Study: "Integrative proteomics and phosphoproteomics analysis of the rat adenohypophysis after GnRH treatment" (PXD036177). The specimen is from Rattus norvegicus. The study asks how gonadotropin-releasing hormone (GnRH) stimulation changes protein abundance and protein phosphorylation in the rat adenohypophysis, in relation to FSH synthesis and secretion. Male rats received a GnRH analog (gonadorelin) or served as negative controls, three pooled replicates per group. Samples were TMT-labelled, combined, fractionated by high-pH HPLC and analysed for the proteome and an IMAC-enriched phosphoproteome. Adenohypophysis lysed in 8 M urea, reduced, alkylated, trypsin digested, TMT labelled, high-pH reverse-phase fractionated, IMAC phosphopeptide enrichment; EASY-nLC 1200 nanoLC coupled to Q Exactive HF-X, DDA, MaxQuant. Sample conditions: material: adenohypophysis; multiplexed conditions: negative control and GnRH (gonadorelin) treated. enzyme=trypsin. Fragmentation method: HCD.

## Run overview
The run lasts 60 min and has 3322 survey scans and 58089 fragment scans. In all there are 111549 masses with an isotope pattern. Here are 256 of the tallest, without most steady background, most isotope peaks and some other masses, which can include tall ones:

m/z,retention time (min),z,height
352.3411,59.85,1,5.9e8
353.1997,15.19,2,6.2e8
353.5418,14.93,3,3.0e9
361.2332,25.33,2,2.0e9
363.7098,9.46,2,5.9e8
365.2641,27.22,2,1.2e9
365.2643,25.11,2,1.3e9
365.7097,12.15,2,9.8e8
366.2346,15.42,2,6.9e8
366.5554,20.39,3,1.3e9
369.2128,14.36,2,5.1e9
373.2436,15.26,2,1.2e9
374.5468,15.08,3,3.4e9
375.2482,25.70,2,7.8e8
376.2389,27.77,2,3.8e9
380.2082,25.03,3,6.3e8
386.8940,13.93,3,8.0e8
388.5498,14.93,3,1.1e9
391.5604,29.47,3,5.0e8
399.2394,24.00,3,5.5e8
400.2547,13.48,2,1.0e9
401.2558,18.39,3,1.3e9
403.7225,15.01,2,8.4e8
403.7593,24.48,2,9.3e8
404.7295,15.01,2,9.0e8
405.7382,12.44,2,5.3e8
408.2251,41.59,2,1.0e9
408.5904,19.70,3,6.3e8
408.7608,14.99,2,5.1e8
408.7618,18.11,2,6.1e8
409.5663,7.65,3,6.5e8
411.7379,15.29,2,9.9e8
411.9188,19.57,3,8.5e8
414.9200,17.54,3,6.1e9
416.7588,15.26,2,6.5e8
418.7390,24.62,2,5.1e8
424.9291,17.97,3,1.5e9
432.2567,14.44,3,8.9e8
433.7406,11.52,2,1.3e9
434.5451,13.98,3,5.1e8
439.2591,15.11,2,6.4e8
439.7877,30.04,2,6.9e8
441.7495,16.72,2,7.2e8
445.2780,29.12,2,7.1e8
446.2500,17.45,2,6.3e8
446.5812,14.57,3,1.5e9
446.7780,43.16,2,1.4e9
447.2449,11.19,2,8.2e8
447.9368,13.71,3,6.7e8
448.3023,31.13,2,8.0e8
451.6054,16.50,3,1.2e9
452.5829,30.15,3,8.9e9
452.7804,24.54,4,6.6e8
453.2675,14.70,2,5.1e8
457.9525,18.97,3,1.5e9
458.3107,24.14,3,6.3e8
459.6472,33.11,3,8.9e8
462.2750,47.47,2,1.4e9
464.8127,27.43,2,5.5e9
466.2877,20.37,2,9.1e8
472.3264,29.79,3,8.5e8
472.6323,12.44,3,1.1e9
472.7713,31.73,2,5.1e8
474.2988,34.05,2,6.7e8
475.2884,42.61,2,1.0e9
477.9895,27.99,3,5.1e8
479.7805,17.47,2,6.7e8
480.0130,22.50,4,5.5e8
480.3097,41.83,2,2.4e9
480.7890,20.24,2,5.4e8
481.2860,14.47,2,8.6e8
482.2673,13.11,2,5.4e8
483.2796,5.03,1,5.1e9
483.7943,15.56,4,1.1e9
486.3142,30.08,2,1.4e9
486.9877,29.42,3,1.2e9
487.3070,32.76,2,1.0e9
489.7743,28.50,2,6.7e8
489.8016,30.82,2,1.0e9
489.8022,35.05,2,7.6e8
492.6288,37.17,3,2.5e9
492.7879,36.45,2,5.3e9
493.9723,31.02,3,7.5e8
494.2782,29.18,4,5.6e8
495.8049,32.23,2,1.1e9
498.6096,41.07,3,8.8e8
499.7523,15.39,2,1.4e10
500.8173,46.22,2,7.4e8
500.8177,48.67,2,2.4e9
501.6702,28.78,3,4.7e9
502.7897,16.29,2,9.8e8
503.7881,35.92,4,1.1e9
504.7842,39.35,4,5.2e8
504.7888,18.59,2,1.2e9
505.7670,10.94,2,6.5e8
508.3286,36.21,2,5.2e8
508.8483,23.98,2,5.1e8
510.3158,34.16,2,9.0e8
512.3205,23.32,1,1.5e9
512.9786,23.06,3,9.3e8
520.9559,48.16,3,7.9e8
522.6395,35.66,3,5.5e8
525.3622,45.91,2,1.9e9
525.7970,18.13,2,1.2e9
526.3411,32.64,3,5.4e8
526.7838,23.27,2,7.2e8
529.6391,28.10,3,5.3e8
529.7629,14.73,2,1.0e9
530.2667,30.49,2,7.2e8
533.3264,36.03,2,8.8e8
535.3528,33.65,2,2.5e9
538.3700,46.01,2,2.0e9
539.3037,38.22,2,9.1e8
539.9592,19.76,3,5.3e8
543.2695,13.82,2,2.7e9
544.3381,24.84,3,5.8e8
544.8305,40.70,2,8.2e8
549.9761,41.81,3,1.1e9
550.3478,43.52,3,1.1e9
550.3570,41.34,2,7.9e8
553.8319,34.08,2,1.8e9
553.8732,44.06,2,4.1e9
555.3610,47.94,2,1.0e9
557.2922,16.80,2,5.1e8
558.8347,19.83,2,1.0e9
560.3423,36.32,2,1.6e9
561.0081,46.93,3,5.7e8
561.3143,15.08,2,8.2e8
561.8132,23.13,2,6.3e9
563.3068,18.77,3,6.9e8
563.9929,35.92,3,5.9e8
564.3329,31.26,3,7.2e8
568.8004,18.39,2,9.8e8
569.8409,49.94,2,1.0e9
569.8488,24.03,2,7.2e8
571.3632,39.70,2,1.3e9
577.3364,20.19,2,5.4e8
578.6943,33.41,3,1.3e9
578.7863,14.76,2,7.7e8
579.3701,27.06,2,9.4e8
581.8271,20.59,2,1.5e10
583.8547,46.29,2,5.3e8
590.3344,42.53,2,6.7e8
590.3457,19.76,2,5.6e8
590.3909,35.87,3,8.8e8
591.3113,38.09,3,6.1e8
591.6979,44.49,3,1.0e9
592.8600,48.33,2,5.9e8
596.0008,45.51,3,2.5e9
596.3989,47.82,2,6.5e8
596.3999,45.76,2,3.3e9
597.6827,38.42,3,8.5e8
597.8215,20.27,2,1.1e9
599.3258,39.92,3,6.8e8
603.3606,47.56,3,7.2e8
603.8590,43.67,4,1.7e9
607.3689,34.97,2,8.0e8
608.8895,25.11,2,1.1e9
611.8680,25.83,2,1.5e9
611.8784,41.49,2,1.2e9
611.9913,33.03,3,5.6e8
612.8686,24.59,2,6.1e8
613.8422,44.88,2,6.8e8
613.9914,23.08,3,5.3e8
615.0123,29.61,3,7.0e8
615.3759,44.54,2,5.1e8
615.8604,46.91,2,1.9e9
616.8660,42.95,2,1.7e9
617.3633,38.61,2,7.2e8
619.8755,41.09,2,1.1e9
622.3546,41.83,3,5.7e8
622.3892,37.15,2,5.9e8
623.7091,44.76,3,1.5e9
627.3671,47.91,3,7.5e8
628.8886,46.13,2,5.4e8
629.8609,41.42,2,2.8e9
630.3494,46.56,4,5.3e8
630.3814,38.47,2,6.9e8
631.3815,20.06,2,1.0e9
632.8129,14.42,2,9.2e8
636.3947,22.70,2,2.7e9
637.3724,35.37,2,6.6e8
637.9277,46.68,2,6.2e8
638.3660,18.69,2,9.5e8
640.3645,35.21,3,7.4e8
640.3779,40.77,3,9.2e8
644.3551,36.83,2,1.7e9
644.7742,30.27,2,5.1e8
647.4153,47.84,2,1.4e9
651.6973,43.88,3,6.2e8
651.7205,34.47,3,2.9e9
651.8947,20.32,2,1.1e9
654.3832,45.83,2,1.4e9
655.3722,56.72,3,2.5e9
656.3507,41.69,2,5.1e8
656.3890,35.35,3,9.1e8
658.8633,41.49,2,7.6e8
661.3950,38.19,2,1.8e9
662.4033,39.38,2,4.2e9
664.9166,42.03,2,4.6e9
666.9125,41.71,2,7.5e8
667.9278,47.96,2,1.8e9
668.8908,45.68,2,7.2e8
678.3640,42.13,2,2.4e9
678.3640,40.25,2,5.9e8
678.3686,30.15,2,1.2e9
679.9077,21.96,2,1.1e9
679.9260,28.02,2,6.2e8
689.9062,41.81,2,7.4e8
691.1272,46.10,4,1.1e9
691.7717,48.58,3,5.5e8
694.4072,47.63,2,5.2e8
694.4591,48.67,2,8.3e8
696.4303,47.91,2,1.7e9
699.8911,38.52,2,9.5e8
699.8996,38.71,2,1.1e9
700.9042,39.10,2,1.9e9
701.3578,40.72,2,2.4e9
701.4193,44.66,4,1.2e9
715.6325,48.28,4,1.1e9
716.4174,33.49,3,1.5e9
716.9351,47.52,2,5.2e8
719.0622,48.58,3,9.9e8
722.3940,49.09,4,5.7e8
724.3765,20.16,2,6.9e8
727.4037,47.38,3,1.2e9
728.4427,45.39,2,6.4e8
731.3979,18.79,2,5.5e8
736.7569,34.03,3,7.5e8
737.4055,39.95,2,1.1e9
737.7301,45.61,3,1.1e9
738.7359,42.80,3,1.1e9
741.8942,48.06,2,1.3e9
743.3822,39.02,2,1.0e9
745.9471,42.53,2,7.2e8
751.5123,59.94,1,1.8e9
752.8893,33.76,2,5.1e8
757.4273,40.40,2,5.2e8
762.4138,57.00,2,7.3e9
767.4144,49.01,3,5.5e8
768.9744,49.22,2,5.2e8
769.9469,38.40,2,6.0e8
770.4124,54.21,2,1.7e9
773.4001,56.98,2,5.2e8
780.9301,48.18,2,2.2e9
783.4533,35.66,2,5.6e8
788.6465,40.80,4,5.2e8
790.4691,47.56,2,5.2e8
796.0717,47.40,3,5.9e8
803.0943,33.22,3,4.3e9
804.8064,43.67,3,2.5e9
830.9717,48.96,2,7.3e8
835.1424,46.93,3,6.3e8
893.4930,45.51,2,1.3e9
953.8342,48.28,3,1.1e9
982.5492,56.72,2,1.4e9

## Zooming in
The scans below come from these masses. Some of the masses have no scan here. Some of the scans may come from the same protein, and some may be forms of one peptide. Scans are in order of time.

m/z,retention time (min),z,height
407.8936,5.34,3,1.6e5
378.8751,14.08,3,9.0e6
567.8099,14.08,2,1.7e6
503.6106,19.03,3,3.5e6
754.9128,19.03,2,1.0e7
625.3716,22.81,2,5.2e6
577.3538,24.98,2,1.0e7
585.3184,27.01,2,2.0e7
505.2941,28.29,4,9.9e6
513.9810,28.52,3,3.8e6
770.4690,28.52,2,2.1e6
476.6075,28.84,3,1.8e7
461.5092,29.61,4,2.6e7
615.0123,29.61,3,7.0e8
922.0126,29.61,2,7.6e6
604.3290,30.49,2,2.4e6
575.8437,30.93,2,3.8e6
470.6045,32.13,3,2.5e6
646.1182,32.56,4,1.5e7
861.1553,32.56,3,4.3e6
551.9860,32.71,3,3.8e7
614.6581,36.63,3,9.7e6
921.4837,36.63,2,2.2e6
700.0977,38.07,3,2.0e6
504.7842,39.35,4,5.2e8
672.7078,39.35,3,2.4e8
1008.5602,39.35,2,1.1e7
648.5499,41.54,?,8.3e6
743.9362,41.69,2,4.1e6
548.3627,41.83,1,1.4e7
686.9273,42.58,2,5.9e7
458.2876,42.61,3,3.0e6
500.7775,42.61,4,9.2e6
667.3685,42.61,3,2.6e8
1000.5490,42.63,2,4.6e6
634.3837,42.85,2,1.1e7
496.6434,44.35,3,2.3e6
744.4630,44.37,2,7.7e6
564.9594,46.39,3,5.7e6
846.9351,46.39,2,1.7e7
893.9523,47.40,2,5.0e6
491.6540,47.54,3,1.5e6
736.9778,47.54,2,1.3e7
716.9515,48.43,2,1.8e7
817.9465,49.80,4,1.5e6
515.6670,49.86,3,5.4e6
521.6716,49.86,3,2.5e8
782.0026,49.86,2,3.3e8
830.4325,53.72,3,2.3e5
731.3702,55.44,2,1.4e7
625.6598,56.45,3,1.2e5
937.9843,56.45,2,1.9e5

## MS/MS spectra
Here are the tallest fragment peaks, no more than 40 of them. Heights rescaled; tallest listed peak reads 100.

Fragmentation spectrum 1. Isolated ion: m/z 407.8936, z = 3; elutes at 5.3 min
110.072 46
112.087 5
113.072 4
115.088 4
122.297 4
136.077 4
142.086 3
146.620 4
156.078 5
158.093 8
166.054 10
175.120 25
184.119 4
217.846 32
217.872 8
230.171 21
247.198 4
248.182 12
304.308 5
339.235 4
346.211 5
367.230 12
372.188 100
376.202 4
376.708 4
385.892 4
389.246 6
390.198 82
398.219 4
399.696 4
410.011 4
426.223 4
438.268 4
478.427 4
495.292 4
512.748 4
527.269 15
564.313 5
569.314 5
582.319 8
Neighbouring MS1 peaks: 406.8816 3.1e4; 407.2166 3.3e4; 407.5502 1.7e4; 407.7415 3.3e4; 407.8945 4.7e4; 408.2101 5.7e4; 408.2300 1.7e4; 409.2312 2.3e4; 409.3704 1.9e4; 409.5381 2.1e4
Ion assignments:
mz,ion
175.12,y1
426.22,y3
527.27,y4
367.23,b1
184.12,b1++
438.27,b2
495.29,b3
582.32,b4
158.09,y1-NH3
564.31,b4-H2O
339.24,a1
110.07,imm(H)
112.09,imm(R-NH3)
230.17,whole tag
Putative peptide: [TMT6plex]-HAGSLTNHR
Confidence: good

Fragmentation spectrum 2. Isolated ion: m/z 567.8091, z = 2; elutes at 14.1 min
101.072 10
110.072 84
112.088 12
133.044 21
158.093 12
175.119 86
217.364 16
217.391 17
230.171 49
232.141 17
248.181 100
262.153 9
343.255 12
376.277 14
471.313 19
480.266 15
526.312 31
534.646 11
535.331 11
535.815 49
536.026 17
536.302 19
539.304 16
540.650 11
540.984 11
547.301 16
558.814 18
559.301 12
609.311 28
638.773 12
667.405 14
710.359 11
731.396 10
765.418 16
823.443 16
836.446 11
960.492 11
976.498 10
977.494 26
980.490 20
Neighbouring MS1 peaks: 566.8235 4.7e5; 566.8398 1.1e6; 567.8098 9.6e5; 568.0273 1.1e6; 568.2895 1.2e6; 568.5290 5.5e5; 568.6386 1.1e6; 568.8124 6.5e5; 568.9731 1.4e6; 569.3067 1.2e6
Ion assignments:
mz,ion
175.12,y1
526.31,y4
609.31,b3
710.36,b4
823.44,b5
158.09,y1-NH3
559.30,precursor-NH3++
110.07,imm(H)
112.09,imm(R-NH3)
230.17,whole tag
Putative peptide: [TMT6plex]-TYDTLHR
Confidence: good

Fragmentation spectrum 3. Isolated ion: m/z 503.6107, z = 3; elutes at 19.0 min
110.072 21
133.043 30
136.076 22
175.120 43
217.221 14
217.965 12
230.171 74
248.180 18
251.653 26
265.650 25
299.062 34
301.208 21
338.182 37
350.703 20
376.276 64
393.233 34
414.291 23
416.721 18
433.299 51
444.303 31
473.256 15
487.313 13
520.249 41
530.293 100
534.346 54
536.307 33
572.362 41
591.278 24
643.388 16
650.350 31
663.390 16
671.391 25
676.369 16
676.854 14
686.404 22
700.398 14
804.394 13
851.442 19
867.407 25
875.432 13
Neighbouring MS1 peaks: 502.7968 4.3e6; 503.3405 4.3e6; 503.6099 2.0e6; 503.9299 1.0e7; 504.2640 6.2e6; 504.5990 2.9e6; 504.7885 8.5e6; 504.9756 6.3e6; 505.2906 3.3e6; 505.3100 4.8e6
Ion assignments:
mz,ion
376.28,y1
433.30,y2
534.35,y3
663.39,y4
444.30,b2
572.36,b3
686.40,b4
133.04,imm(C(cam))
230.17,whole tag
Putative peptide: [TMT6plex]-TLQNC[Carbamidomethyl]ETGK[TMT6plex]
Confidence: firm

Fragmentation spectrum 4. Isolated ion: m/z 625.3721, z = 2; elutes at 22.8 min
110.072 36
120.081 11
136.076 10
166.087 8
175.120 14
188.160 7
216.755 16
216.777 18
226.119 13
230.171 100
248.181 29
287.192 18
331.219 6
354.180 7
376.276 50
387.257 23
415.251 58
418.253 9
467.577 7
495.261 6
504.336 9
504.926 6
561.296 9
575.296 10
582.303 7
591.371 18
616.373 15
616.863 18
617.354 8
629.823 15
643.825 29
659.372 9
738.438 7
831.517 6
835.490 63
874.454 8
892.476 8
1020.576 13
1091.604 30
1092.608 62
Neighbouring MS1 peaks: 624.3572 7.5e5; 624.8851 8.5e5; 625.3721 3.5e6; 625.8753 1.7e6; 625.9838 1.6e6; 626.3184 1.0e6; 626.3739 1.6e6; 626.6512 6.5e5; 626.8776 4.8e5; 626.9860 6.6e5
Ion assignments:
mz,ion
376.28,y1
504.34,y2
591.37,y3
738.44,y4
835.49,y5
418.25,y5++
287.19,b1
415.25,b2
659.37,b4
387.26,a2
616.86,precursor-NH3++
120.08,imm(F)
230.17,whole tag
Putative peptide: [TMT6plex]-GQPFSQK[TMT6plex]
Confidence: firm

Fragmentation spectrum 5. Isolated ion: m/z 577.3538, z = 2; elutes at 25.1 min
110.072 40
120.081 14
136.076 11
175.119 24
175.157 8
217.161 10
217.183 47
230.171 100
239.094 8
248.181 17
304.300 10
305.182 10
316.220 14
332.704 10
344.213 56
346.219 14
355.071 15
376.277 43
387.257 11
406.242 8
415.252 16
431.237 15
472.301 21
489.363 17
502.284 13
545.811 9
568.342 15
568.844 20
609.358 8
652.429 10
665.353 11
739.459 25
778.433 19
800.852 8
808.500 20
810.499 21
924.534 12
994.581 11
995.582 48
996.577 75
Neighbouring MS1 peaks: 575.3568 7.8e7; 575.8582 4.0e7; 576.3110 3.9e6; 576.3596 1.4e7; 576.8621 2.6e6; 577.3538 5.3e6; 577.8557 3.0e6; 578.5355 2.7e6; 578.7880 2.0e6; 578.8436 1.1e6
Ion assignments:
mz,ion
376.28,y1
489.36,y2
739.46,y4
810.50,y5
344.21,b2
415.25,b3
665.35,b5
778.43,b6
316.22,a2
387.26,a3
568.84,precursor-NH3++
136.08,imm(Y)
230.17,whole tag
Putative peptide: [TMT6plex]-GGAYSLK[TMT6plex]
Confidence: fair
Competing matches: [TMT6plex]-GGASYLK[TMT6plex] (speculative)

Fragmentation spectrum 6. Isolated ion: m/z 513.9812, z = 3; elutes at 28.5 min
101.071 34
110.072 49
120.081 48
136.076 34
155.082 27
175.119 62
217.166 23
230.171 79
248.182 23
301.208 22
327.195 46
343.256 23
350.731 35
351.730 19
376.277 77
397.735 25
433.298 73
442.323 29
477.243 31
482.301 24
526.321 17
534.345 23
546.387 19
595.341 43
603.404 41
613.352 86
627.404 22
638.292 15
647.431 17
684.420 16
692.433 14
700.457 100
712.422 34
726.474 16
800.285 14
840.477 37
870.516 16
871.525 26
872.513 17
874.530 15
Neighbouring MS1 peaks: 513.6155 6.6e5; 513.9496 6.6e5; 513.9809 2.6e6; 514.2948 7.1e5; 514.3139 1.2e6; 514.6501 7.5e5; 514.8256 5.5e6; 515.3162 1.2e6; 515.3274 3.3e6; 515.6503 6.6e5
Ion assignments:
mz,ion
376.28,y1
433.30,y2
546.39,y3
603.40,y4
700.46,y5
350.73,y5++
301.21,b1
526.32,b4
613.35,b5
712.42,b6
840.48,b7
595.34,b5-H2O
155.08,internal-PG
101.07,imm(Q)
230.17,whole tag
Putative peptide: [TMT6plex]-APAGSVQPGLGK[TMT6plex]
Confidence: firm

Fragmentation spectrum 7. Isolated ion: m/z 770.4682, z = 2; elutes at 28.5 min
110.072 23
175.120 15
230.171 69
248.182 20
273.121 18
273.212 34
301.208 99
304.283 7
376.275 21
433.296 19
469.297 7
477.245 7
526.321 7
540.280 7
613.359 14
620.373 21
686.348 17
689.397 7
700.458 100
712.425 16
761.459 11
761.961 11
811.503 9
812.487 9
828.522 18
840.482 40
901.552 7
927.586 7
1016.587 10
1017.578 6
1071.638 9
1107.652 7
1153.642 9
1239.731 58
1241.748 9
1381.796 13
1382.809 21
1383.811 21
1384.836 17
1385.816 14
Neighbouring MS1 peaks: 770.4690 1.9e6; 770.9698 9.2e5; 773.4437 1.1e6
The same neutral mass as scan 6, at another charge and at about the same time. Shared peaks include scan 6's b1, b4, b5, b6, b7, y1, y2 and y5.
Ion assignments:
mz,ion
376.28,y1
433.30,y2
700.46,y5
828.52,y6
927.59,y7
1071.64,y9
1239.73,y11
620.37,y11++
301.21,b1
469.30,b3
526.32,b4
613.36,b5
712.43,b6
840.48,b7
1107.65,b10
811.50,y6-NH3
273.21,a1
812.49,a7
761.46,precursor-H2O++
761.96,precursor-NH3++
540.28,internal-PAGSVQ
230.17,whole tag
Putative peptide: [TMT6plex]-APAGSVQPGLGK[TMT6plex]
Confidence: firm

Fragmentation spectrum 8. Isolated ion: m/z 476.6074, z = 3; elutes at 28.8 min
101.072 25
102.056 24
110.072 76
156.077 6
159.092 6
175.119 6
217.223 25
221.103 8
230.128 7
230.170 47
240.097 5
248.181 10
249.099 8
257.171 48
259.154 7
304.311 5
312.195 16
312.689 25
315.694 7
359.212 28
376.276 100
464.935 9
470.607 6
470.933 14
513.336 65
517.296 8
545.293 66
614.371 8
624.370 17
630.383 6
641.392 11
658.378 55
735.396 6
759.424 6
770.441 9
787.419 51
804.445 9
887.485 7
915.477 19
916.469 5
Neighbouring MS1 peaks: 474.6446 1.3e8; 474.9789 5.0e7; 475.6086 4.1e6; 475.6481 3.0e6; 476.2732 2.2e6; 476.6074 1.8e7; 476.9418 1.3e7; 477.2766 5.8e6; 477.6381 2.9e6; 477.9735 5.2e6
Ion assignments:
mz,ion
376.28,y1
513.34,y2
257.17,y2++
641.39,y3
770.44,y4
359.21,b1
545.29,b2
658.38,b3
787.42,b4
915.48,b5
624.37,y3-NH3
312.69,y3-NH3++
517.30,a2
630.38,a3
759.42,a4
887.49,a5
470.61,precursor-H2O+++
470.93,precursor-NH3+++
101.07,imm(Q)
102.06,imm(E)
110.07,imm(H)
159.09,imm(W)
230.17,whole tag
Putative peptide: [TMT6plex]-EWLEQHK[TMT6plex]
Confidence: firm

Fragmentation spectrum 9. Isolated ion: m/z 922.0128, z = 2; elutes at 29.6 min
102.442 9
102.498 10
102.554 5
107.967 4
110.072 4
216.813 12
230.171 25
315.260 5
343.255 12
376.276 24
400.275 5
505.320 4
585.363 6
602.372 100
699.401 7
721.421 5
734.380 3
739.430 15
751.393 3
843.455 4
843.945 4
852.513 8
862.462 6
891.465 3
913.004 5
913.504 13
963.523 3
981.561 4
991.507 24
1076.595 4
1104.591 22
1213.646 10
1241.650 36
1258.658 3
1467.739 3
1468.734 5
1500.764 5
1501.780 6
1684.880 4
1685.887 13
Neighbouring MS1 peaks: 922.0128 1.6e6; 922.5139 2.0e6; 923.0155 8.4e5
Ion assignments:
mz,ion
376.28,y1
505.32,y2
602.37,y3
739.43,y4
852.51,y5
981.56,y6
1258.66,y8
1500.76,y11
343.26,b1
400.28,b2
585.36,b4
699.40,b5
862.46,b6
991.51,b7
1104.59,b8
1241.65,b9
1467.74,b11
734.38,b11++
721.42,y4-H2O
315.26,a1
1076.60,a8
913.00,precursor-H2O++
913.50,precursor-NH3++
110.07,imm(H)
230.17,whole tag
1468.73,b11 M+1
1501.78,y11 M+1
Putative peptide: [TMT6plex]-LGGQNYELHPEK[TMT6plex]
Confidence: firm

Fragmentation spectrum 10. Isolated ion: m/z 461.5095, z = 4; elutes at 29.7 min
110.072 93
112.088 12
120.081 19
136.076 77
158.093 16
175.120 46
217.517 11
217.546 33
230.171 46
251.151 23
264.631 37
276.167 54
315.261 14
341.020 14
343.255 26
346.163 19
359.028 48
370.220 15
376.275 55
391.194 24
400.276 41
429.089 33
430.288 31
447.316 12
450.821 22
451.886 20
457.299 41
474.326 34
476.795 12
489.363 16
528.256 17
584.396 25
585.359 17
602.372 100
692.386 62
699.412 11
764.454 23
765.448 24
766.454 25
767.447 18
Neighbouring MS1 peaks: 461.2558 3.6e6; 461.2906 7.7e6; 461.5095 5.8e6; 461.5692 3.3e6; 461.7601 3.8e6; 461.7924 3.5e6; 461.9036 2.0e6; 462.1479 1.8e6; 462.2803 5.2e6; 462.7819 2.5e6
Same neutral mass as scan 9, at another charge and at about the same time. Recurring here: scan 9's b1, b2, b4, y1 and y3.
Ion assignments:
mz,ion
376.28,y1
602.37,y3
370.22,y4++
343.26,b1
400.28,b2
457.30,b3
585.36,b4
315.26,a1
110.07,imm(H)
136.08,imm(Y)
230.17,whole tag
Putative peptide: [TMT6plex]-LGGQNYELHPEK[TMT6plex]
Confidence: firm

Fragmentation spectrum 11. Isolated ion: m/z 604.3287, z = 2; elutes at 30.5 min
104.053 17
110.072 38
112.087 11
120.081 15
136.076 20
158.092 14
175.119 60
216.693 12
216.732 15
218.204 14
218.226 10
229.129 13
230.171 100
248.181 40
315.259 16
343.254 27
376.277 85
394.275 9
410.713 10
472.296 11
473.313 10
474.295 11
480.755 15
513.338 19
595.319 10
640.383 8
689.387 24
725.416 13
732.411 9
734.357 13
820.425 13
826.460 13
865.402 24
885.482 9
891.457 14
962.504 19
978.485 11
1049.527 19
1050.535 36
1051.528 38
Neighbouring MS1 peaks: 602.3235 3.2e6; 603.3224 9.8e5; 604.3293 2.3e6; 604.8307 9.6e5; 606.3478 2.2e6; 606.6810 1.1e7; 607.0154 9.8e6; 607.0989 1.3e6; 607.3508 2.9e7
Ion assignments:
mz,ion
175.12,y1
734.36,y7
865.40,y8
343.25,b1
474.30,b2
689.39,b4
820.43,b5
891.46,b6
962.50,b7
158.09,y1-NH3
229.13,y2-NH3
315.26,a1
595.32,precursor-H2O++
104.05,imm(M)
112.09,imm(R-NH3)
230.17,whole tag
Putative peptide: [TMT6plex]-LMSQMAAAR
Confidence: firm

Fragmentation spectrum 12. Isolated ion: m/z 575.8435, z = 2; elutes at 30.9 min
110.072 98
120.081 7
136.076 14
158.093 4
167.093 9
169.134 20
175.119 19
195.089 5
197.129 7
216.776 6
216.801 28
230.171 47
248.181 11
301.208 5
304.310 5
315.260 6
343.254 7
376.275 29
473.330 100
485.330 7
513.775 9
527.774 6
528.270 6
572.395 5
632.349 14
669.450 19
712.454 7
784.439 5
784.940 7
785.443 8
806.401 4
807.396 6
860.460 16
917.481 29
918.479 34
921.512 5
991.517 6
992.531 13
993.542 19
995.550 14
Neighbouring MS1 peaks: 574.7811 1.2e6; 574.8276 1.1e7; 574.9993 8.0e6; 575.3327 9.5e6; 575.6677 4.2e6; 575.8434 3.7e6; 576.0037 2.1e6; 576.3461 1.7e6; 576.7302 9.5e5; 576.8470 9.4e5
Ion assignments:
mz,ion
175.12,y1
301.21,b1
485.33,b3
712.45,b5
158.09,y1-NH3
136.08,imm(Y)
230.17,whole tag
Putative peptide: [TMT6plex]-AALINYTR
Confidence: good
Probably mixed in: [TMT6plex]-ISSDLDGHPVPK[TMT6plex] (3+), giving y1 376.28, y2 473.33, y3 572.40, b4 632.35, y4 669.45, b6 860.46, b7 917.48

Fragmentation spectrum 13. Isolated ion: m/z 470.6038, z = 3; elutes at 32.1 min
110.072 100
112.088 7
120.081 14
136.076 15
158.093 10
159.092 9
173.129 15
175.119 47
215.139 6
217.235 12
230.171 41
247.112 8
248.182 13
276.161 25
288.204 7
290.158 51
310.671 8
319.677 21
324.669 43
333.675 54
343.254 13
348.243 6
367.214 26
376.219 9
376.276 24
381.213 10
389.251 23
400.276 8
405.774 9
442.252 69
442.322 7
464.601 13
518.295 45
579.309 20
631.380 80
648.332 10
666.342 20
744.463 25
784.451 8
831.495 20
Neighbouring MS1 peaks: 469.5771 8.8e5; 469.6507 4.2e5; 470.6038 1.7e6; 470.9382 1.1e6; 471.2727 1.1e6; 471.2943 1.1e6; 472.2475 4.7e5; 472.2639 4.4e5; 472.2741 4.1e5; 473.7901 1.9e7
Ion assignments:
mz,ion
175.12,y1
288.20,y2
389.25,y3
518.30,y4
631.38,y5
744.46,y6
831.50,y7
442.25,b2
579.31,b3
290.16,b3++
666.34,b4
333.68,b4++
158.09,y1-NH3
648.33,b4-H2O
324.67,b4-H2O++
381.21,b5-H2O++
464.60,precursor-H2O+++
215.14,internal-TL
110.07,imm(H)
112.09,imm(R-NH3)
230.17,whole tag
Putative peptide: [TMT6plex]-PDHSIIETLR
Confidence: firm

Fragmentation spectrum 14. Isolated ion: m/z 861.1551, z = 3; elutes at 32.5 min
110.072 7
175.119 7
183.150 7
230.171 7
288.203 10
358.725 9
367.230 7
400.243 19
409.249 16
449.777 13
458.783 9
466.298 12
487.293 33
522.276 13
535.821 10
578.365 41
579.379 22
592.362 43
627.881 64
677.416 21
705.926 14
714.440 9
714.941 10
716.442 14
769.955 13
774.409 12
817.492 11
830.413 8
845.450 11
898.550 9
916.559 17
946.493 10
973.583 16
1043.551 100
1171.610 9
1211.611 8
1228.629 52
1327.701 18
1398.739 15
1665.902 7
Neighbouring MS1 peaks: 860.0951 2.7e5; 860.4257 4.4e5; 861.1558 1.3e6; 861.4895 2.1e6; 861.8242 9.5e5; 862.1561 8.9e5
Ion assignments:
mz,ion
175.12,y1
288.20,y2
774.41,y7
845.45,y8
946.49,y9
1043.55,y10
522.28,y10++
1171.61,y11
1228.63,y12
1327.70,y13
1398.74,y14
1665.90,y17
367.23,b1
466.30,b2
579.38,b3
716.44,b4
358.73,b4++
817.49,b5
409.25,b5++
916.56,b6
458.78,b6++
973.58,b7
487.29,b7++
535.82,b8++
592.36,b9++
627.88,b10++
677.42,b11++
705.93,b12++
769.96,b13++
1211.61,y12-NH3
400.24,b5-H2O++
898.55,b6-H2O
449.78,b6-H2O++
110.07,imm(H)
230.17,whole tag
Putative peptide: [TMT6plex]-HVIHTVGPIAVGQPTASQAAELR
Confidence: firm

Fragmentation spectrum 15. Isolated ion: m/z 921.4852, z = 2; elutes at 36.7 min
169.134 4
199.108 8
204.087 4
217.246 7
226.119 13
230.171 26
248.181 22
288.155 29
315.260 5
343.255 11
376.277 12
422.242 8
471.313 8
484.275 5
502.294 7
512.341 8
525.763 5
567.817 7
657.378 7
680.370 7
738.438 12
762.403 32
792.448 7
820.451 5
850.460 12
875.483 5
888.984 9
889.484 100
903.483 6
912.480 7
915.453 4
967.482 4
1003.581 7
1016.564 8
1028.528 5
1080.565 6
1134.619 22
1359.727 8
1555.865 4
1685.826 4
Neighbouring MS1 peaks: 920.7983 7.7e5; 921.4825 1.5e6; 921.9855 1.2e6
Ion assignments:
mz,ion
376.28,y1
762.40,y4
875.48,y5
343.26,b1
471.31,b2
657.38,b4
967.48,b6
1080.57,b7
903.48,b6-CH4SO
1016.56,b7-CH4SO
315.26,a1
889.48,precursor-CH4SO++
912.48,precursor-H2O++
230.17,whole tag
Putative peptide: [TMT6plex]-IQGEYM[Oxidation]IPC[Carbamidomethyl]EK[TMT6plex]
Confidence: firm

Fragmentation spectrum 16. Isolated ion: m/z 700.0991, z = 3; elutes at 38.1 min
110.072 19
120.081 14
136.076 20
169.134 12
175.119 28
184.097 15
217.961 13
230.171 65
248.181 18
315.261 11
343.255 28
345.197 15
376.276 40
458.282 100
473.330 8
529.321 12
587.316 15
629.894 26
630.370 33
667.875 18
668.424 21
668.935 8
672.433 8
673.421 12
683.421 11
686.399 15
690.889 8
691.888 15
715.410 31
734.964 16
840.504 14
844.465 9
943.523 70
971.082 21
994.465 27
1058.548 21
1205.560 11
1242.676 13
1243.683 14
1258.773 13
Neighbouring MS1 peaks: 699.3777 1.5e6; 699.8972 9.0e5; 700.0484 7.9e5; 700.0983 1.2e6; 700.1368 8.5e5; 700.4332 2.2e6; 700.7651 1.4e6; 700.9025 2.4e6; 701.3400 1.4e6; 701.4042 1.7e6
Ion assignments:
mz,ion
376.28,y1
1258.77,y7
629.89,y7++
734.96,y9++
345.20,b1
458.28,b2
529.32,b3
630.37,b4
840.50,b6
230.17,whole tag
Putative peptide: [TMT6plex]-DIATPIPAEEVK[TMT6plex]K[TMT6plex]
Confidence: firm
Probably mixed in: [TMT6plex]-LDIDSAPITAR (2+), giving y1 175.12, b4 686.40, y7 715.41, b6 844.47, y9 943.52, y10 1058.55

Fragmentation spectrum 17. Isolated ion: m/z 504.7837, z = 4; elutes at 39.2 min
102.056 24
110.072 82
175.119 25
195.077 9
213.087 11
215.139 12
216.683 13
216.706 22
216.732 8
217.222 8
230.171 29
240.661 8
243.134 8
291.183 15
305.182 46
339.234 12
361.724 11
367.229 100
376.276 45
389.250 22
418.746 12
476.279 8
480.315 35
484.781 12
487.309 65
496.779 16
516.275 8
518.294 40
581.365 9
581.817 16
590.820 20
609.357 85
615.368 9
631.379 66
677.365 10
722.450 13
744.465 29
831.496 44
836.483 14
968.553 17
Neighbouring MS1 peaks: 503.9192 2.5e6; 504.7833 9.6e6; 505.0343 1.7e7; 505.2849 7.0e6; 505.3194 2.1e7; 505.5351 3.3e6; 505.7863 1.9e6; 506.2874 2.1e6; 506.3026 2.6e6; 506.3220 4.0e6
Against scan 13, the neutral mass is about 606.32 Da heavier. Shared peaks include scan 13's y1, y3, y4, y5, y6 and y7.
Ion assignments:
mz,ion
175.12,y1
389.25,y3
518.29,y4
631.38,y5
744.47,y6
831.50,y7
968.55,y8
484.78,y8++
590.82,y10++
367.23,b1
480.32,b2
240.66,b2++
609.36,b3
305.18,b3++
361.72,b4++
836.48,b5
418.75,b5++
581.82,y10-H2O++
516.28,b7-NH3++
339.23,a1
581.37,a3
213.09,internal-PD
215.14,internal-TL
243.13,internal-LE
102.06,imm(E)
110.07,imm(H)
230.17,whole tag
Putative peptide: [TMT6plex]-HLEINPDHSIIETLR
Confidence: firm

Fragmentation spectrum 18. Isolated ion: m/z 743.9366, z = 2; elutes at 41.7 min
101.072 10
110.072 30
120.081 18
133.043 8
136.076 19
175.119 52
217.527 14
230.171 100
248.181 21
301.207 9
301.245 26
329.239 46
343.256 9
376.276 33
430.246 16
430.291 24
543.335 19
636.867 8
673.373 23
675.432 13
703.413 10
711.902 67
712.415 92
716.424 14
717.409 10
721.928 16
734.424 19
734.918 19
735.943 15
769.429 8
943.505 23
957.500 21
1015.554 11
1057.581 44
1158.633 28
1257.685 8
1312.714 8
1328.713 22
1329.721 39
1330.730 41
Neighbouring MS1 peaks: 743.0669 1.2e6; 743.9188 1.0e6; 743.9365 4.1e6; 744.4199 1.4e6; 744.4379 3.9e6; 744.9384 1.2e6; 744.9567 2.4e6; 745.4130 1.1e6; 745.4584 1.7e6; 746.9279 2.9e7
Ion assignments:
mz,ion
175.12,y1
1057.58,y9
1158.63,y10
329.24,b1
430.29,b2
1015.55,b7
943.51,y8-NH3
301.25,a1
101.07,imm(Q)
133.04,imm(C(cam))
230.17,whole tag
Putative peptide: [TMT6plex]-VTPLSC[Carbamidomethyl]QILAR
Confidence: good

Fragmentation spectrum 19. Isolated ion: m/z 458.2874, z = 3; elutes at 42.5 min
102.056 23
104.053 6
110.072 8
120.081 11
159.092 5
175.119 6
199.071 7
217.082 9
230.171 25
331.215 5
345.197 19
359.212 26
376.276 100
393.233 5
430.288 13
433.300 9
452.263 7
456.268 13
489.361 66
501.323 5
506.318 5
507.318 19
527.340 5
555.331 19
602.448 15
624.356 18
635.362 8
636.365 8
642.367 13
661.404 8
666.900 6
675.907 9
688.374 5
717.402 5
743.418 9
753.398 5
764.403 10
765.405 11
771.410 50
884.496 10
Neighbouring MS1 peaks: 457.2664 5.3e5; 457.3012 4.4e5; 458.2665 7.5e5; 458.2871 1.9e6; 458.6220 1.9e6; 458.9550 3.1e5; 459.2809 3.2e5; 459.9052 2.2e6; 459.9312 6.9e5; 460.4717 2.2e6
Ion assignments:
mz,ion
376.28,y1
489.36,y2
602.45,y3
359.21,b1
456.27,b2
555.33,b3
642.37,b4
771.41,b5
884.50,b6
624.36,b4-H2O
753.40,b5-H2O
331.22,a1
527.34,a3
743.42,a5
199.07,internal-SE-H2O
217.08,internal-SE
102.06,imm(E)
230.17,whole tag
Putative peptide: [TMT6plex]-EPVSELLK[TMT6plex]
Confidence: firm

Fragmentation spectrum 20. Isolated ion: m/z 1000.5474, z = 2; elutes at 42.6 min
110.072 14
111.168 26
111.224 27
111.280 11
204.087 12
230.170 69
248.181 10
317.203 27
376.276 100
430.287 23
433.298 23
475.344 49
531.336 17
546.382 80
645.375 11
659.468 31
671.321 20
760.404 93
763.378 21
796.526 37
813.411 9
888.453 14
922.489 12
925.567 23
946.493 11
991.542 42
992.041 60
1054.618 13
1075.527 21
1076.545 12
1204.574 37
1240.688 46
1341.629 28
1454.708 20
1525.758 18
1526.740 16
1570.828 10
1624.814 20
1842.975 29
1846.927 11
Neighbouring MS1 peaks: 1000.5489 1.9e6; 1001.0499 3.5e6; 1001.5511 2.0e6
Ion assignments:
mz,ion
376.28,y1
475.34,y2
546.38,y3
659.47,y4
796.53,y5
925.57,y6
1054.62,y7
1240.69,y8
317.20,b1
430.29,b2
531.34,b3
645.38,b4
760.40,b5
946.49,b6
1075.53,b7
1204.57,b8
1341.63,b9
671.32,b9++
1454.71,b10
1525.76,b11
763.38,b11++
1624.81,b12
991.54,precursor-H2O++
992.04,precursor-NH3++
110.07,imm(H)
230.17,whole tag
Putative peptide: [TMT6plex]-SLTNDWEEHLAVK[TMT6plex]
Confidence: firm

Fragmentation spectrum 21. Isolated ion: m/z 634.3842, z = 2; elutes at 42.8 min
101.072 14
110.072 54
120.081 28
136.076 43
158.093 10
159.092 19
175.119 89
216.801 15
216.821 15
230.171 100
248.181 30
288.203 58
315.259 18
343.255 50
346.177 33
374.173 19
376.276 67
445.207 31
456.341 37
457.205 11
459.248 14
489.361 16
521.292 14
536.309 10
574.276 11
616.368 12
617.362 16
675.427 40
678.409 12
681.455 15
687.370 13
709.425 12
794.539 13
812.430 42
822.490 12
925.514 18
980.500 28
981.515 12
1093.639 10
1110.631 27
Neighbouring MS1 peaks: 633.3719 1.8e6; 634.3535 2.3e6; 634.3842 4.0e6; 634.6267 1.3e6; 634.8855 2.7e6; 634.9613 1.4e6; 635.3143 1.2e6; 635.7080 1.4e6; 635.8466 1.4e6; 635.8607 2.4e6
Ion assignments:
mz,ion
175.12,y1
812.43,y7
925.51,y8
343.26,b1
456.34,b2
681.46,b4
794.54,b5
1093.64,b8
158.09,y1-NH3
457.21,y4-NH3
315.26,a1
101.07,imm(Q)
230.17,whole tag
Putative peptide: [TMT6plex]-LLPQLPSDR
Confidence: good

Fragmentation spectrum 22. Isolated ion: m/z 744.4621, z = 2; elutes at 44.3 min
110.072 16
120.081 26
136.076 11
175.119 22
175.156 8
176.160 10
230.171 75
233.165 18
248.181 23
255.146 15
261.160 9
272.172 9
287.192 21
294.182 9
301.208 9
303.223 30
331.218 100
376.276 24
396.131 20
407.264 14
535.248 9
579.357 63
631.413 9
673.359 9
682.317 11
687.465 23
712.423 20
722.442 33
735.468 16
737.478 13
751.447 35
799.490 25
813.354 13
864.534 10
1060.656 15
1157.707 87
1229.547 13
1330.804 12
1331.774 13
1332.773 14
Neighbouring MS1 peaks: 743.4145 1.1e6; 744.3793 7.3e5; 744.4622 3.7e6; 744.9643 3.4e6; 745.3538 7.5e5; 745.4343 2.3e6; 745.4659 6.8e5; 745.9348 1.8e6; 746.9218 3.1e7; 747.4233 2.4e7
Ion assignments:
mz,ion
175.12,y1
272.17,y2
751.45,y7
864.53,y8
1060.66,y10
1157.71,y11
579.36,y11++
331.22,b1
737.48,b5
255.15,y2-NH3
303.22,a1
294.18,internal-PPV
407.26,internal-PPVL
230.17,whole tag
Putative peptide: [TMT6plex]-TPPVLPAPLTPR
Confidence: firm

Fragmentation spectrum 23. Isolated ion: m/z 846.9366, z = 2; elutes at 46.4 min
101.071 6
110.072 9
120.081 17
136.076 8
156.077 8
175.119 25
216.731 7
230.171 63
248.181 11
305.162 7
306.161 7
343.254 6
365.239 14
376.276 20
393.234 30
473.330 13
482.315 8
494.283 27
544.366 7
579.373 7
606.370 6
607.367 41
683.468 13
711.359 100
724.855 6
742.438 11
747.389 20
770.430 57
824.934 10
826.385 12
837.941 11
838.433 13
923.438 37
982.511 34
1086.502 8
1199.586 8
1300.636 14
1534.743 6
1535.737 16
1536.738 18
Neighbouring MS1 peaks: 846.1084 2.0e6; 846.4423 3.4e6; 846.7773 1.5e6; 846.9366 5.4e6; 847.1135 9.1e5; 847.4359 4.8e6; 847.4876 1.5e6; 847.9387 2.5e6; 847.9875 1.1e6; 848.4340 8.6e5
Ion assignments:
mz,ion
175.12,y1
711.36,y5
826.39,y6
923.44,y7
1086.50,y8
1199.59,y9
1300.64,y10
393.23,b1
494.28,b2
607.37,b3
770.43,b4
982.51,b6
305.16,y2-NH3
365.24,a1
579.37,a3
742.44,a4
101.07,imm(Q)
120.08,imm(F)
136.08,imm(Y)
230.17,whole tag
Putative peptide: [TMT6plex]-YTLYPN[Deamidated]NFQFR
Confidence: firm

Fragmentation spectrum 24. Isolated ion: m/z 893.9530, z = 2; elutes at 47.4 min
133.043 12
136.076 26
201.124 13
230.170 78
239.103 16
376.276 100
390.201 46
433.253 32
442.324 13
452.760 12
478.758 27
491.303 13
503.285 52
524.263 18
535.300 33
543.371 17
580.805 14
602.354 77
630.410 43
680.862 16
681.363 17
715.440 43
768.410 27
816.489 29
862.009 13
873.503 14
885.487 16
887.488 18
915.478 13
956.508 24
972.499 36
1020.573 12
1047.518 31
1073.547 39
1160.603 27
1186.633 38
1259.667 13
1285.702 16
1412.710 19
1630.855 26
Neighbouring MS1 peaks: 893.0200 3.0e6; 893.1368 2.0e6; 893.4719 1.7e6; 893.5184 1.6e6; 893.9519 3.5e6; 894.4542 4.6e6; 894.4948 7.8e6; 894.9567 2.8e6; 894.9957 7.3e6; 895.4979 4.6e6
Ion assignments:
mz,ion
239.10,y2
442.32,b2
543.37,b3
630.41,b4
887.49,b6
1047.52,b7
1160.60,b8
1259.67,b9
133.04,imm(C(cam))
136.08,imm(Y)
230.17,whole tag
Putative peptide: [TMT6plex]-LVTSPC[Carbamidomethyl]C[Carbamidomethyl]IVTSTYG
Confidence: firm

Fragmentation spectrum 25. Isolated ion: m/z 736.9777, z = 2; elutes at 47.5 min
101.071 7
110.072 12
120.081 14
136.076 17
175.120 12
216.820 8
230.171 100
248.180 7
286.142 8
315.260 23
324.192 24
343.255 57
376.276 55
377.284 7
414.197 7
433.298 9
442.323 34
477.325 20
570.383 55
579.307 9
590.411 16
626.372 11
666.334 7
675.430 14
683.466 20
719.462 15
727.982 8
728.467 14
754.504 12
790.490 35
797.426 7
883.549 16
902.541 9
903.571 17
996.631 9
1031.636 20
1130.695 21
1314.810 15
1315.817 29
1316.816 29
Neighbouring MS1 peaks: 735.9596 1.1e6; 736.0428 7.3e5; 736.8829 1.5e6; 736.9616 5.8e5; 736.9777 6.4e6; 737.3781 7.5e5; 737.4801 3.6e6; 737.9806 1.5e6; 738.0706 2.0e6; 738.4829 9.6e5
Ion assignments:
mz,ion
376.28,y1
477.33,y2
590.41,y3
790.49,y5
903.57,y6
1031.64,y7
1130.70,y8
343.26,b1
442.32,b2
570.38,b3
683.47,b4
754.50,b5
883.55,b6
996.63,b7
315.26,a1
728.47,precursor-NH3++
101.07,imm(Q)
230.17,whole tag
Putative peptide: [TMT6plex]-LVQIAELTK[TMT6plex]
Confidence: firm

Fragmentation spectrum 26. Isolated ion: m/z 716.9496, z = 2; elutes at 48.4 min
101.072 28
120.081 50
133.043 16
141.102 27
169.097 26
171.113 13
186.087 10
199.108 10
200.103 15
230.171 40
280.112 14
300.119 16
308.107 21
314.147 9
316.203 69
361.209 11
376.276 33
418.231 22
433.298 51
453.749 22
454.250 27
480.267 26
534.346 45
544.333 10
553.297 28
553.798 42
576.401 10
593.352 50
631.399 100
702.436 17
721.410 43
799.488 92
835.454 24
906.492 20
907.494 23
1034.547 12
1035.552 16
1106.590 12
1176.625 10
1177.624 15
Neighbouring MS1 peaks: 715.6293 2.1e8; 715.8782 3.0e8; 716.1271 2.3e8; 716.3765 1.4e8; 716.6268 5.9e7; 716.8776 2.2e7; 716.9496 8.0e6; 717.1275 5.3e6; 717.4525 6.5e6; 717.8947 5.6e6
Ion assignments:
mz,ion
376.28,y1
576.40,y3
230.17,whole tag
Putative peptide: [TMT6plex]-LNTWISLK[TMT6plex]
Confidence: good
Probably mixed in: [TMT6plex]-YSIQNAQAAFC[Carbamidomethyl]FSETIPAPTGK[TMT6plex] (4+), giving y2 433.30, b2 480.27, y3 534.35, b3 593.35, y4 631.40, y5 702.44, b4 721.41, y6 799.49, b5 835.45, b6 906.49, b7 1034.55, b9 1176.63

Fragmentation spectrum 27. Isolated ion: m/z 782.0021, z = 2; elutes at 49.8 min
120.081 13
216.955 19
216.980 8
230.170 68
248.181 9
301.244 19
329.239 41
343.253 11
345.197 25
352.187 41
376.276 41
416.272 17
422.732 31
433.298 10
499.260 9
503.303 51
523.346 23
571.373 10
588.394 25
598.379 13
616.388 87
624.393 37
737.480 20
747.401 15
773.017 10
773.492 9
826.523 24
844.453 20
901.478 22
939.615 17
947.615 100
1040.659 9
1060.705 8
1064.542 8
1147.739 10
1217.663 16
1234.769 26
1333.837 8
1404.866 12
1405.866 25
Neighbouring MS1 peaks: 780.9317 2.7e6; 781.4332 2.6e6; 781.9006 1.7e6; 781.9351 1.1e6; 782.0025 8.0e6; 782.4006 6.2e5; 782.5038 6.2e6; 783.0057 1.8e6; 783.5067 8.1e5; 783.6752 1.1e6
Ion assignments:
mz,ion
376.28,y1
523.35,y2
624.39,y3
737.48,y4
947.62,y6
1060.71,y7
1147.74,y8
1234.77,y9
329.24,b1
416.27,b2
503.30,b3
616.39,b4
826.52,b6
939.62,b7
1040.66,b8
598.38,b4-H2O
301.24,a1
588.39,a4
773.49,precursor-NH3++
120.08,imm(F)
230.17,whole tag
Putative peptide: [TMT6plex]-VSSLPIITFK[TMT6plex]
Confidence: firm

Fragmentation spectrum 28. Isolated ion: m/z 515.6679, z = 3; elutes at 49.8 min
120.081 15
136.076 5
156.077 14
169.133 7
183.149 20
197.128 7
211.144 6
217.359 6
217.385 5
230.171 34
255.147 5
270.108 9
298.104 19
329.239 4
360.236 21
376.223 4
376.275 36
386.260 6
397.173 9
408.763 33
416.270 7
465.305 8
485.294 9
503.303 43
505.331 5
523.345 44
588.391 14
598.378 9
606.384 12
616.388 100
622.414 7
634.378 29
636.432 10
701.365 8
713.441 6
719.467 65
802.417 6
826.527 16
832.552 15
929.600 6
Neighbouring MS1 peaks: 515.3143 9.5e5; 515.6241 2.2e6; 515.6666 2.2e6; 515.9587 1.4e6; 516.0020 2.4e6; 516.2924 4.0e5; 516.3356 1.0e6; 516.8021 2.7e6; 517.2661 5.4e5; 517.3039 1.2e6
Against scan 27, the neutral mass is about 18.01 Da lighter. Shared peaks include scan 27's b1, b2, b3, b4, b6, y1 and y2. Moved by the same mass: scan 27's y3 to 606.38, y4 to 719.47, y6 to 929.60.
Ion assignments:
mz,ion
376.28,y1
523.35,y2
606.38,y3
719.47,y4
360.24,y4++
832.55,y5
929.60,y6
465.31,y6++
329.24,b1
416.27,b2
503.30,b3
616.39,b4
713.44,b5
826.53,b6
505.33,y2-H2O
485.29,b3-H2O
598.38,b4-H2O
588.39,a4
169.13,internal-IT[Dehydrated]-CO
183.15,internal-LP-CO
197.13,internal-IT[Dehydrated]
211.14,internal-LP
120.08,imm(F)
230.17,whole tag
Putative peptide: [TMT6plex]-VSSLPIIT[Dehydrated]FK[TMT6plex]
Confidence: good

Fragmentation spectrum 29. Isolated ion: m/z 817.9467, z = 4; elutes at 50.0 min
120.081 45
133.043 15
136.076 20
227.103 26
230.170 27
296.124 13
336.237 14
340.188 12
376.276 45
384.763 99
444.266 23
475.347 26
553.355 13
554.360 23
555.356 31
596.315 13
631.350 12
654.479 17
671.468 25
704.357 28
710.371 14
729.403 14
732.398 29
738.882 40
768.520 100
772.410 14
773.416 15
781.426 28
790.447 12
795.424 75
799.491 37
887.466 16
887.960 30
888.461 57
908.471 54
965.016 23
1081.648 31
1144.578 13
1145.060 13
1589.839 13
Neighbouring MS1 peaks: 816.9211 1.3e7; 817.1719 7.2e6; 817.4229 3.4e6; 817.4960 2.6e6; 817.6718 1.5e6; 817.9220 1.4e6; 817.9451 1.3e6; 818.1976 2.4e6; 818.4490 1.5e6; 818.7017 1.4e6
Ion assignments:
mz,ion
376.28,y1
475.35,y2
671.47,y4
336.24,y4++
768.52,y5
384.76,y5++
1081.65,y8
444.27,b2
729.40,b5
596.32,b9++
710.37,b11++
738.88,b12++
1589.84,b13
795.42,b13++
908.47,b15++
965.02,b16++
227.10,internal-PE
340.19,internal-LPE
133.04,imm(C(cam))
230.17,whole tag
Putative peptide: [TMT6plex]-VN[Deamidated]GEVPHLDIDGLPEIVC[Carbamidomethyl]PSEPPVVK[TMT6plex]
Confidence: firm

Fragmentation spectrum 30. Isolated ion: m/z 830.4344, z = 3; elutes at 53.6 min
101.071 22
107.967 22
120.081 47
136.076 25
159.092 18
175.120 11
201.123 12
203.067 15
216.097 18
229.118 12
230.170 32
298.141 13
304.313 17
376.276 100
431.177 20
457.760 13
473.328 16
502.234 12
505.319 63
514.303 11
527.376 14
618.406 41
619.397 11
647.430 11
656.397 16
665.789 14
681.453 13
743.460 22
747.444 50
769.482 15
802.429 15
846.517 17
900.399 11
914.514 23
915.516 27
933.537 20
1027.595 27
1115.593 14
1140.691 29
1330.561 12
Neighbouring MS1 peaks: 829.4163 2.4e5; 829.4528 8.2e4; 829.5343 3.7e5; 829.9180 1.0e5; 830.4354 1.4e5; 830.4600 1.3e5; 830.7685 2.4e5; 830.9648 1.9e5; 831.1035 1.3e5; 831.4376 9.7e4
Ion assignments:
mz,ion
376.28,y1
505.32,y2
618.41,y3
747.44,y4
846.52,y5
933.54,y6
203.07,b2
431.18,b4
1330.56,b12
665.79,b12++
298.14,b3-H2O
201.12,internal-SL
229.12,internal-LD
101.07,imm(Q)
120.08,imm(F)
230.17,whole tag
Putative peptide: DSLDPSFTHAMQLLSVEIEK[TMT6plex]
Confidence: good

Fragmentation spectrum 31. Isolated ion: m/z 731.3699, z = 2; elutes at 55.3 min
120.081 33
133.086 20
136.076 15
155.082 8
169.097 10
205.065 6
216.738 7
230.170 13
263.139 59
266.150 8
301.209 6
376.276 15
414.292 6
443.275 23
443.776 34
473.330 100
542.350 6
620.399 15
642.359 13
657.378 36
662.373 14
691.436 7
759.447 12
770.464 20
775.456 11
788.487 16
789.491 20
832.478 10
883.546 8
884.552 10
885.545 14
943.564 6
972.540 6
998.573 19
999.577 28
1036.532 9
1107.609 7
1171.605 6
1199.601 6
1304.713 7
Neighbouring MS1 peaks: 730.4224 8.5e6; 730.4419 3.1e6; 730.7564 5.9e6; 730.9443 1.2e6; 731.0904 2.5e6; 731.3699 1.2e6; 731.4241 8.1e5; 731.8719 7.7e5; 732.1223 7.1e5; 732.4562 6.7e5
Ion assignments:
mz,ion
263.14,y2
662.37,b4
775.46,b5
832.48,b6
1036.53,b8
1199.60,b9
972.54,b8-CH4SO
1171.61,a9
120.08,imm(F)
136.08,imm(Y)
230.17,whole tag
Putative peptide: [TMT6plex]-FDGILGM[Oxidation]GYPF
Confidence: firm

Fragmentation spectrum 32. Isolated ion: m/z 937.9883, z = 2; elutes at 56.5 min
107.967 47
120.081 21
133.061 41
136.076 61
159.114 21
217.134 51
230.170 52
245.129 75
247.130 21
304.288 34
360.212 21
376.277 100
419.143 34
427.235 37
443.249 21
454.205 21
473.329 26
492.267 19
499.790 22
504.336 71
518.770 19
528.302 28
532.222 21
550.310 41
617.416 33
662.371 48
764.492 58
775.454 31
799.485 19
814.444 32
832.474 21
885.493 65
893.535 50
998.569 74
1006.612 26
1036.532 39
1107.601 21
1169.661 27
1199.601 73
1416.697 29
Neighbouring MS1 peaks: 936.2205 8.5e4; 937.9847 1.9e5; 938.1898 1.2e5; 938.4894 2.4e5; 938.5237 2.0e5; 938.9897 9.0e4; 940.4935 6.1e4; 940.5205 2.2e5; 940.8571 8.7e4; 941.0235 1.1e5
Relative to scan 31, this peptide measures about 413.24 Da heavier. Shared peaks include that scan's b4, b5, b6, b8 and b9.
Ion assignments:
mz,ion
133.06,y1
492.27,b2
662.37,b4
775.45,b5
832.47,b6
1036.53,b8
1199.60,b9
120.08,imm(F)
136.08,imm(Y)
230.17,whole tag
Putative peptide: [TMT6plex]-FDGILGM[Oxidation]GYPFISVN
Confidence: firm

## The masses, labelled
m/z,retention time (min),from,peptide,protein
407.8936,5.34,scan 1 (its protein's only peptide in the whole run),[TMT6plex]-HAGSLTNHR,Zfp646 (rests on one peptide)
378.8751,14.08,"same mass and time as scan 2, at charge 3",[TMT6plex]-TYDTLHR,Cadps2
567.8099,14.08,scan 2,[TMT6plex]-TYDTLHR,Cadps2
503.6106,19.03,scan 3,[TMT6plex]-TLQNC[Carbamidomethyl]ETGK[TMT6plex],Macrod1
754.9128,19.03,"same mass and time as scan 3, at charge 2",[TMT6plex]-TLQNC[Carbamidomethyl]ETGK[TMT6plex],Macrod1
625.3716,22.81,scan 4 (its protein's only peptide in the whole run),[TMT6plex]-GQPFSQK[TMT6plex],Rfx1 (rests on one peptide)
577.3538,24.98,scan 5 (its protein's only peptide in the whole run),[TMT6plex]-GGAYSLK[TMT6plex] (uncertain),"Angptl6, if the peptide is right (rests on one peptide)"
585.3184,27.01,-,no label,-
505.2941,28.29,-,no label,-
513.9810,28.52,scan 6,[TMT6plex]-APAGSVQPGLGK[TMT6plex],Cep170b
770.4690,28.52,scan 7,[TMT6plex]-APAGSVQPGLGK[TMT6plex],Cep170b
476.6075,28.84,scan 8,[TMT6plex]-EWLEQHK[TMT6plex],Macrod1
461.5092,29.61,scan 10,[TMT6plex]-LGGQNYELHPEK[TMT6plex],Ctsd
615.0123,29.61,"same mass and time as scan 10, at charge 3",[TMT6plex]-LGGQNYELHPEK[TMT6plex],Ctsd
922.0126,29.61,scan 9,[TMT6plex]-LGGQNYELHPEK[TMT6plex],Ctsd
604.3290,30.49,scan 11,[TMT6plex]-LMSQMAAAR,Epb41l2
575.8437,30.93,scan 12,[TMT6plex]-AALINYTR,Cadps2
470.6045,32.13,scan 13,[TMT6plex]-PDHSIIETLR,Hsp90aa1
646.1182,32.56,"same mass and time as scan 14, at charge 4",[TMT6plex]-HVIHTVGPIAVGQPTASQAAELR,Macrod1
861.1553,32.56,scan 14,[TMT6plex]-HVIHTVGPIAVGQPTASQAAELR,Macrod1
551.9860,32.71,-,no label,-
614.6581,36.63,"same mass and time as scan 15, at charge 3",[TMT6plex]-IQGEYM[Oxidation]IPC[Carbamidomethyl]EK[TMT6plex],Ctsd
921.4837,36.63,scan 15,[TMT6plex]-IQGEYM[Oxidation]IPC[Carbamidomethyl]EK[TMT6plex],Ctsd
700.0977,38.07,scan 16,[TMT6plex]-DIATPIPAEEVK[TMT6plex]K[TMT6plex],Cadps2
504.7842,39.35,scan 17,[TMT6plex]-HLEINPDHSIIETLR,Hsp90aa1
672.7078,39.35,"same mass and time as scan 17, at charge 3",[TMT6plex]-HLEINPDHSIIETLR,Hsp90aa1
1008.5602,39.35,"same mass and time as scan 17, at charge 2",[TMT6plex]-HLEINPDHSIIETLR,Hsp90aa1
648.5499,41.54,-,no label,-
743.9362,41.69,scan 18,[TMT6plex]-VTPLSC[Carbamidomethyl]QILAR,Epb41l2
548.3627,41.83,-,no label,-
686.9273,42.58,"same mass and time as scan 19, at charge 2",[TMT6plex]-EPVSELLK[TMT6plex],Ctsd
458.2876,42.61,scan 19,[TMT6plex]-EPVSELLK[TMT6plex],Ctsd
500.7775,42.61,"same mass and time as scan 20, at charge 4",[TMT6plex]-SLTNDWEEHLAVK[TMT6plex],Hsp90aa1
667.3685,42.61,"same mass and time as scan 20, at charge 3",[TMT6plex]-SLTNDWEEHLAVK[TMT6plex],Hsp90aa1
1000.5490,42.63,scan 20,[TMT6plex]-SLTNDWEEHLAVK[TMT6plex],Hsp90aa1
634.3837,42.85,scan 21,[TMT6plex]-LLPQLPSDR,Cep170b
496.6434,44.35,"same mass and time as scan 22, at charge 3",[TMT6plex]-TPPVLPAPLTPR,Cep170b
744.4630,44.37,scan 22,[TMT6plex]-TPPVLPAPLTPR,Cep170b
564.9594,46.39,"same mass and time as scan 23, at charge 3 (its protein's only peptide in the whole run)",[TMT6plex]-YTLYPN[Deamidated]NFQFR,Hexa (rests on one peptide)
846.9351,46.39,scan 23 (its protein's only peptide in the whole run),[TMT6plex]-YTLYPN[Deamidated]NFQFR,Hexa (rests on one peptide)
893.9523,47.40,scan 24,[TMT6plex]-LVTSPC[Carbamidomethyl]C[Carbamidomethyl]IVTSTYG,Hsp90aa1
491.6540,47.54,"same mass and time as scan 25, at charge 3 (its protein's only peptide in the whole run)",[TMT6plex]-LVQIAELTK[TMT6plex],Gmfg (rests on one peptide)
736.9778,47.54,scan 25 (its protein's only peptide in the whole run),[TMT6plex]-LVQIAELTK[TMT6plex],Gmfg (rests on one peptide)
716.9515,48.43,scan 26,[TMT6plex]-LNTWISLK[TMT6plex],Paics
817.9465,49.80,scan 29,[TMT6plex]-VN[Deamidated]GEVPHLDIDGLPEIVC[Carbamidomethyl]PSEPPVVK[TMT6plex],Epb41l2
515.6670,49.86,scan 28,[TMT6plex]-VSSLPIIT[Dehydrated]FK[TMT6plex],Ctsd
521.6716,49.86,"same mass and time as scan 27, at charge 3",[TMT6plex]-VSSLPIITFK[TMT6plex],Ctsd
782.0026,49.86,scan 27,[TMT6plex]-VSSLPIITFK[TMT6plex],Ctsd
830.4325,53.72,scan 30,DSLDPSFTHAMQLLSVEIEK[TMT6plex],Khdrbs1
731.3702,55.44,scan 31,[TMT6plex]-FDGILGM[Oxidation]GYPF,Ctsd
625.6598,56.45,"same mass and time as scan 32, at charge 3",[TMT6plex]-FDGILGM[Oxidation]GYPFISVN,Ctsd
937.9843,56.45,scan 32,[TMT6plex]-FDGILGM[Oxidation]GYPFISVN,Ctsd

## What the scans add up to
- Scans 2, 12 and 16: 3 peptides of Calcium dependent secretion activator 2 (Cadps2, A0A8I6GDI0). These scans cover residues 793-805, 814-821 and 1270-1276 of its 1307 residues.
- Scans 3, 8 and 14: 3 peptides of ADP-ribose glycohydrolase MACROD1 (Macrod1, Q8K4G6). These scans cover residues 134-142, 155-177 and 222-228 of its 258 residues.
- Scans 6, 7, 21 and 22: 3 peptides of Centrosomal protein 170B (Cep170b, D4A1G8). These scans cover residues 520-531, 698-706 and 1513-1524 of its 1575 residues.
- Scans 9, 10, 15, 19, 27, 28, 31 and 32: 6 peptides of Cathepsin D (Ctsd, P24268). These scans cover residues 65-72, 190-204 and 316-348 of its 407 residues.
- Scans 11, 18 and 29: 3 peptides of Erythrocyte membrane protein band 4.1-like 2 (Epb41l2, A0A0G2K162). These scans cover residues 664-674, 688-696 and 892-917 of its 1048 residues.
- Scans 13, 17, 20 and 24: 4 peptides of Heat shock protein HSP 90-alpha (Hsp90aa1, P82995). These scans cover residues 316-328, 593-606 and 634-648 of its 733 residues.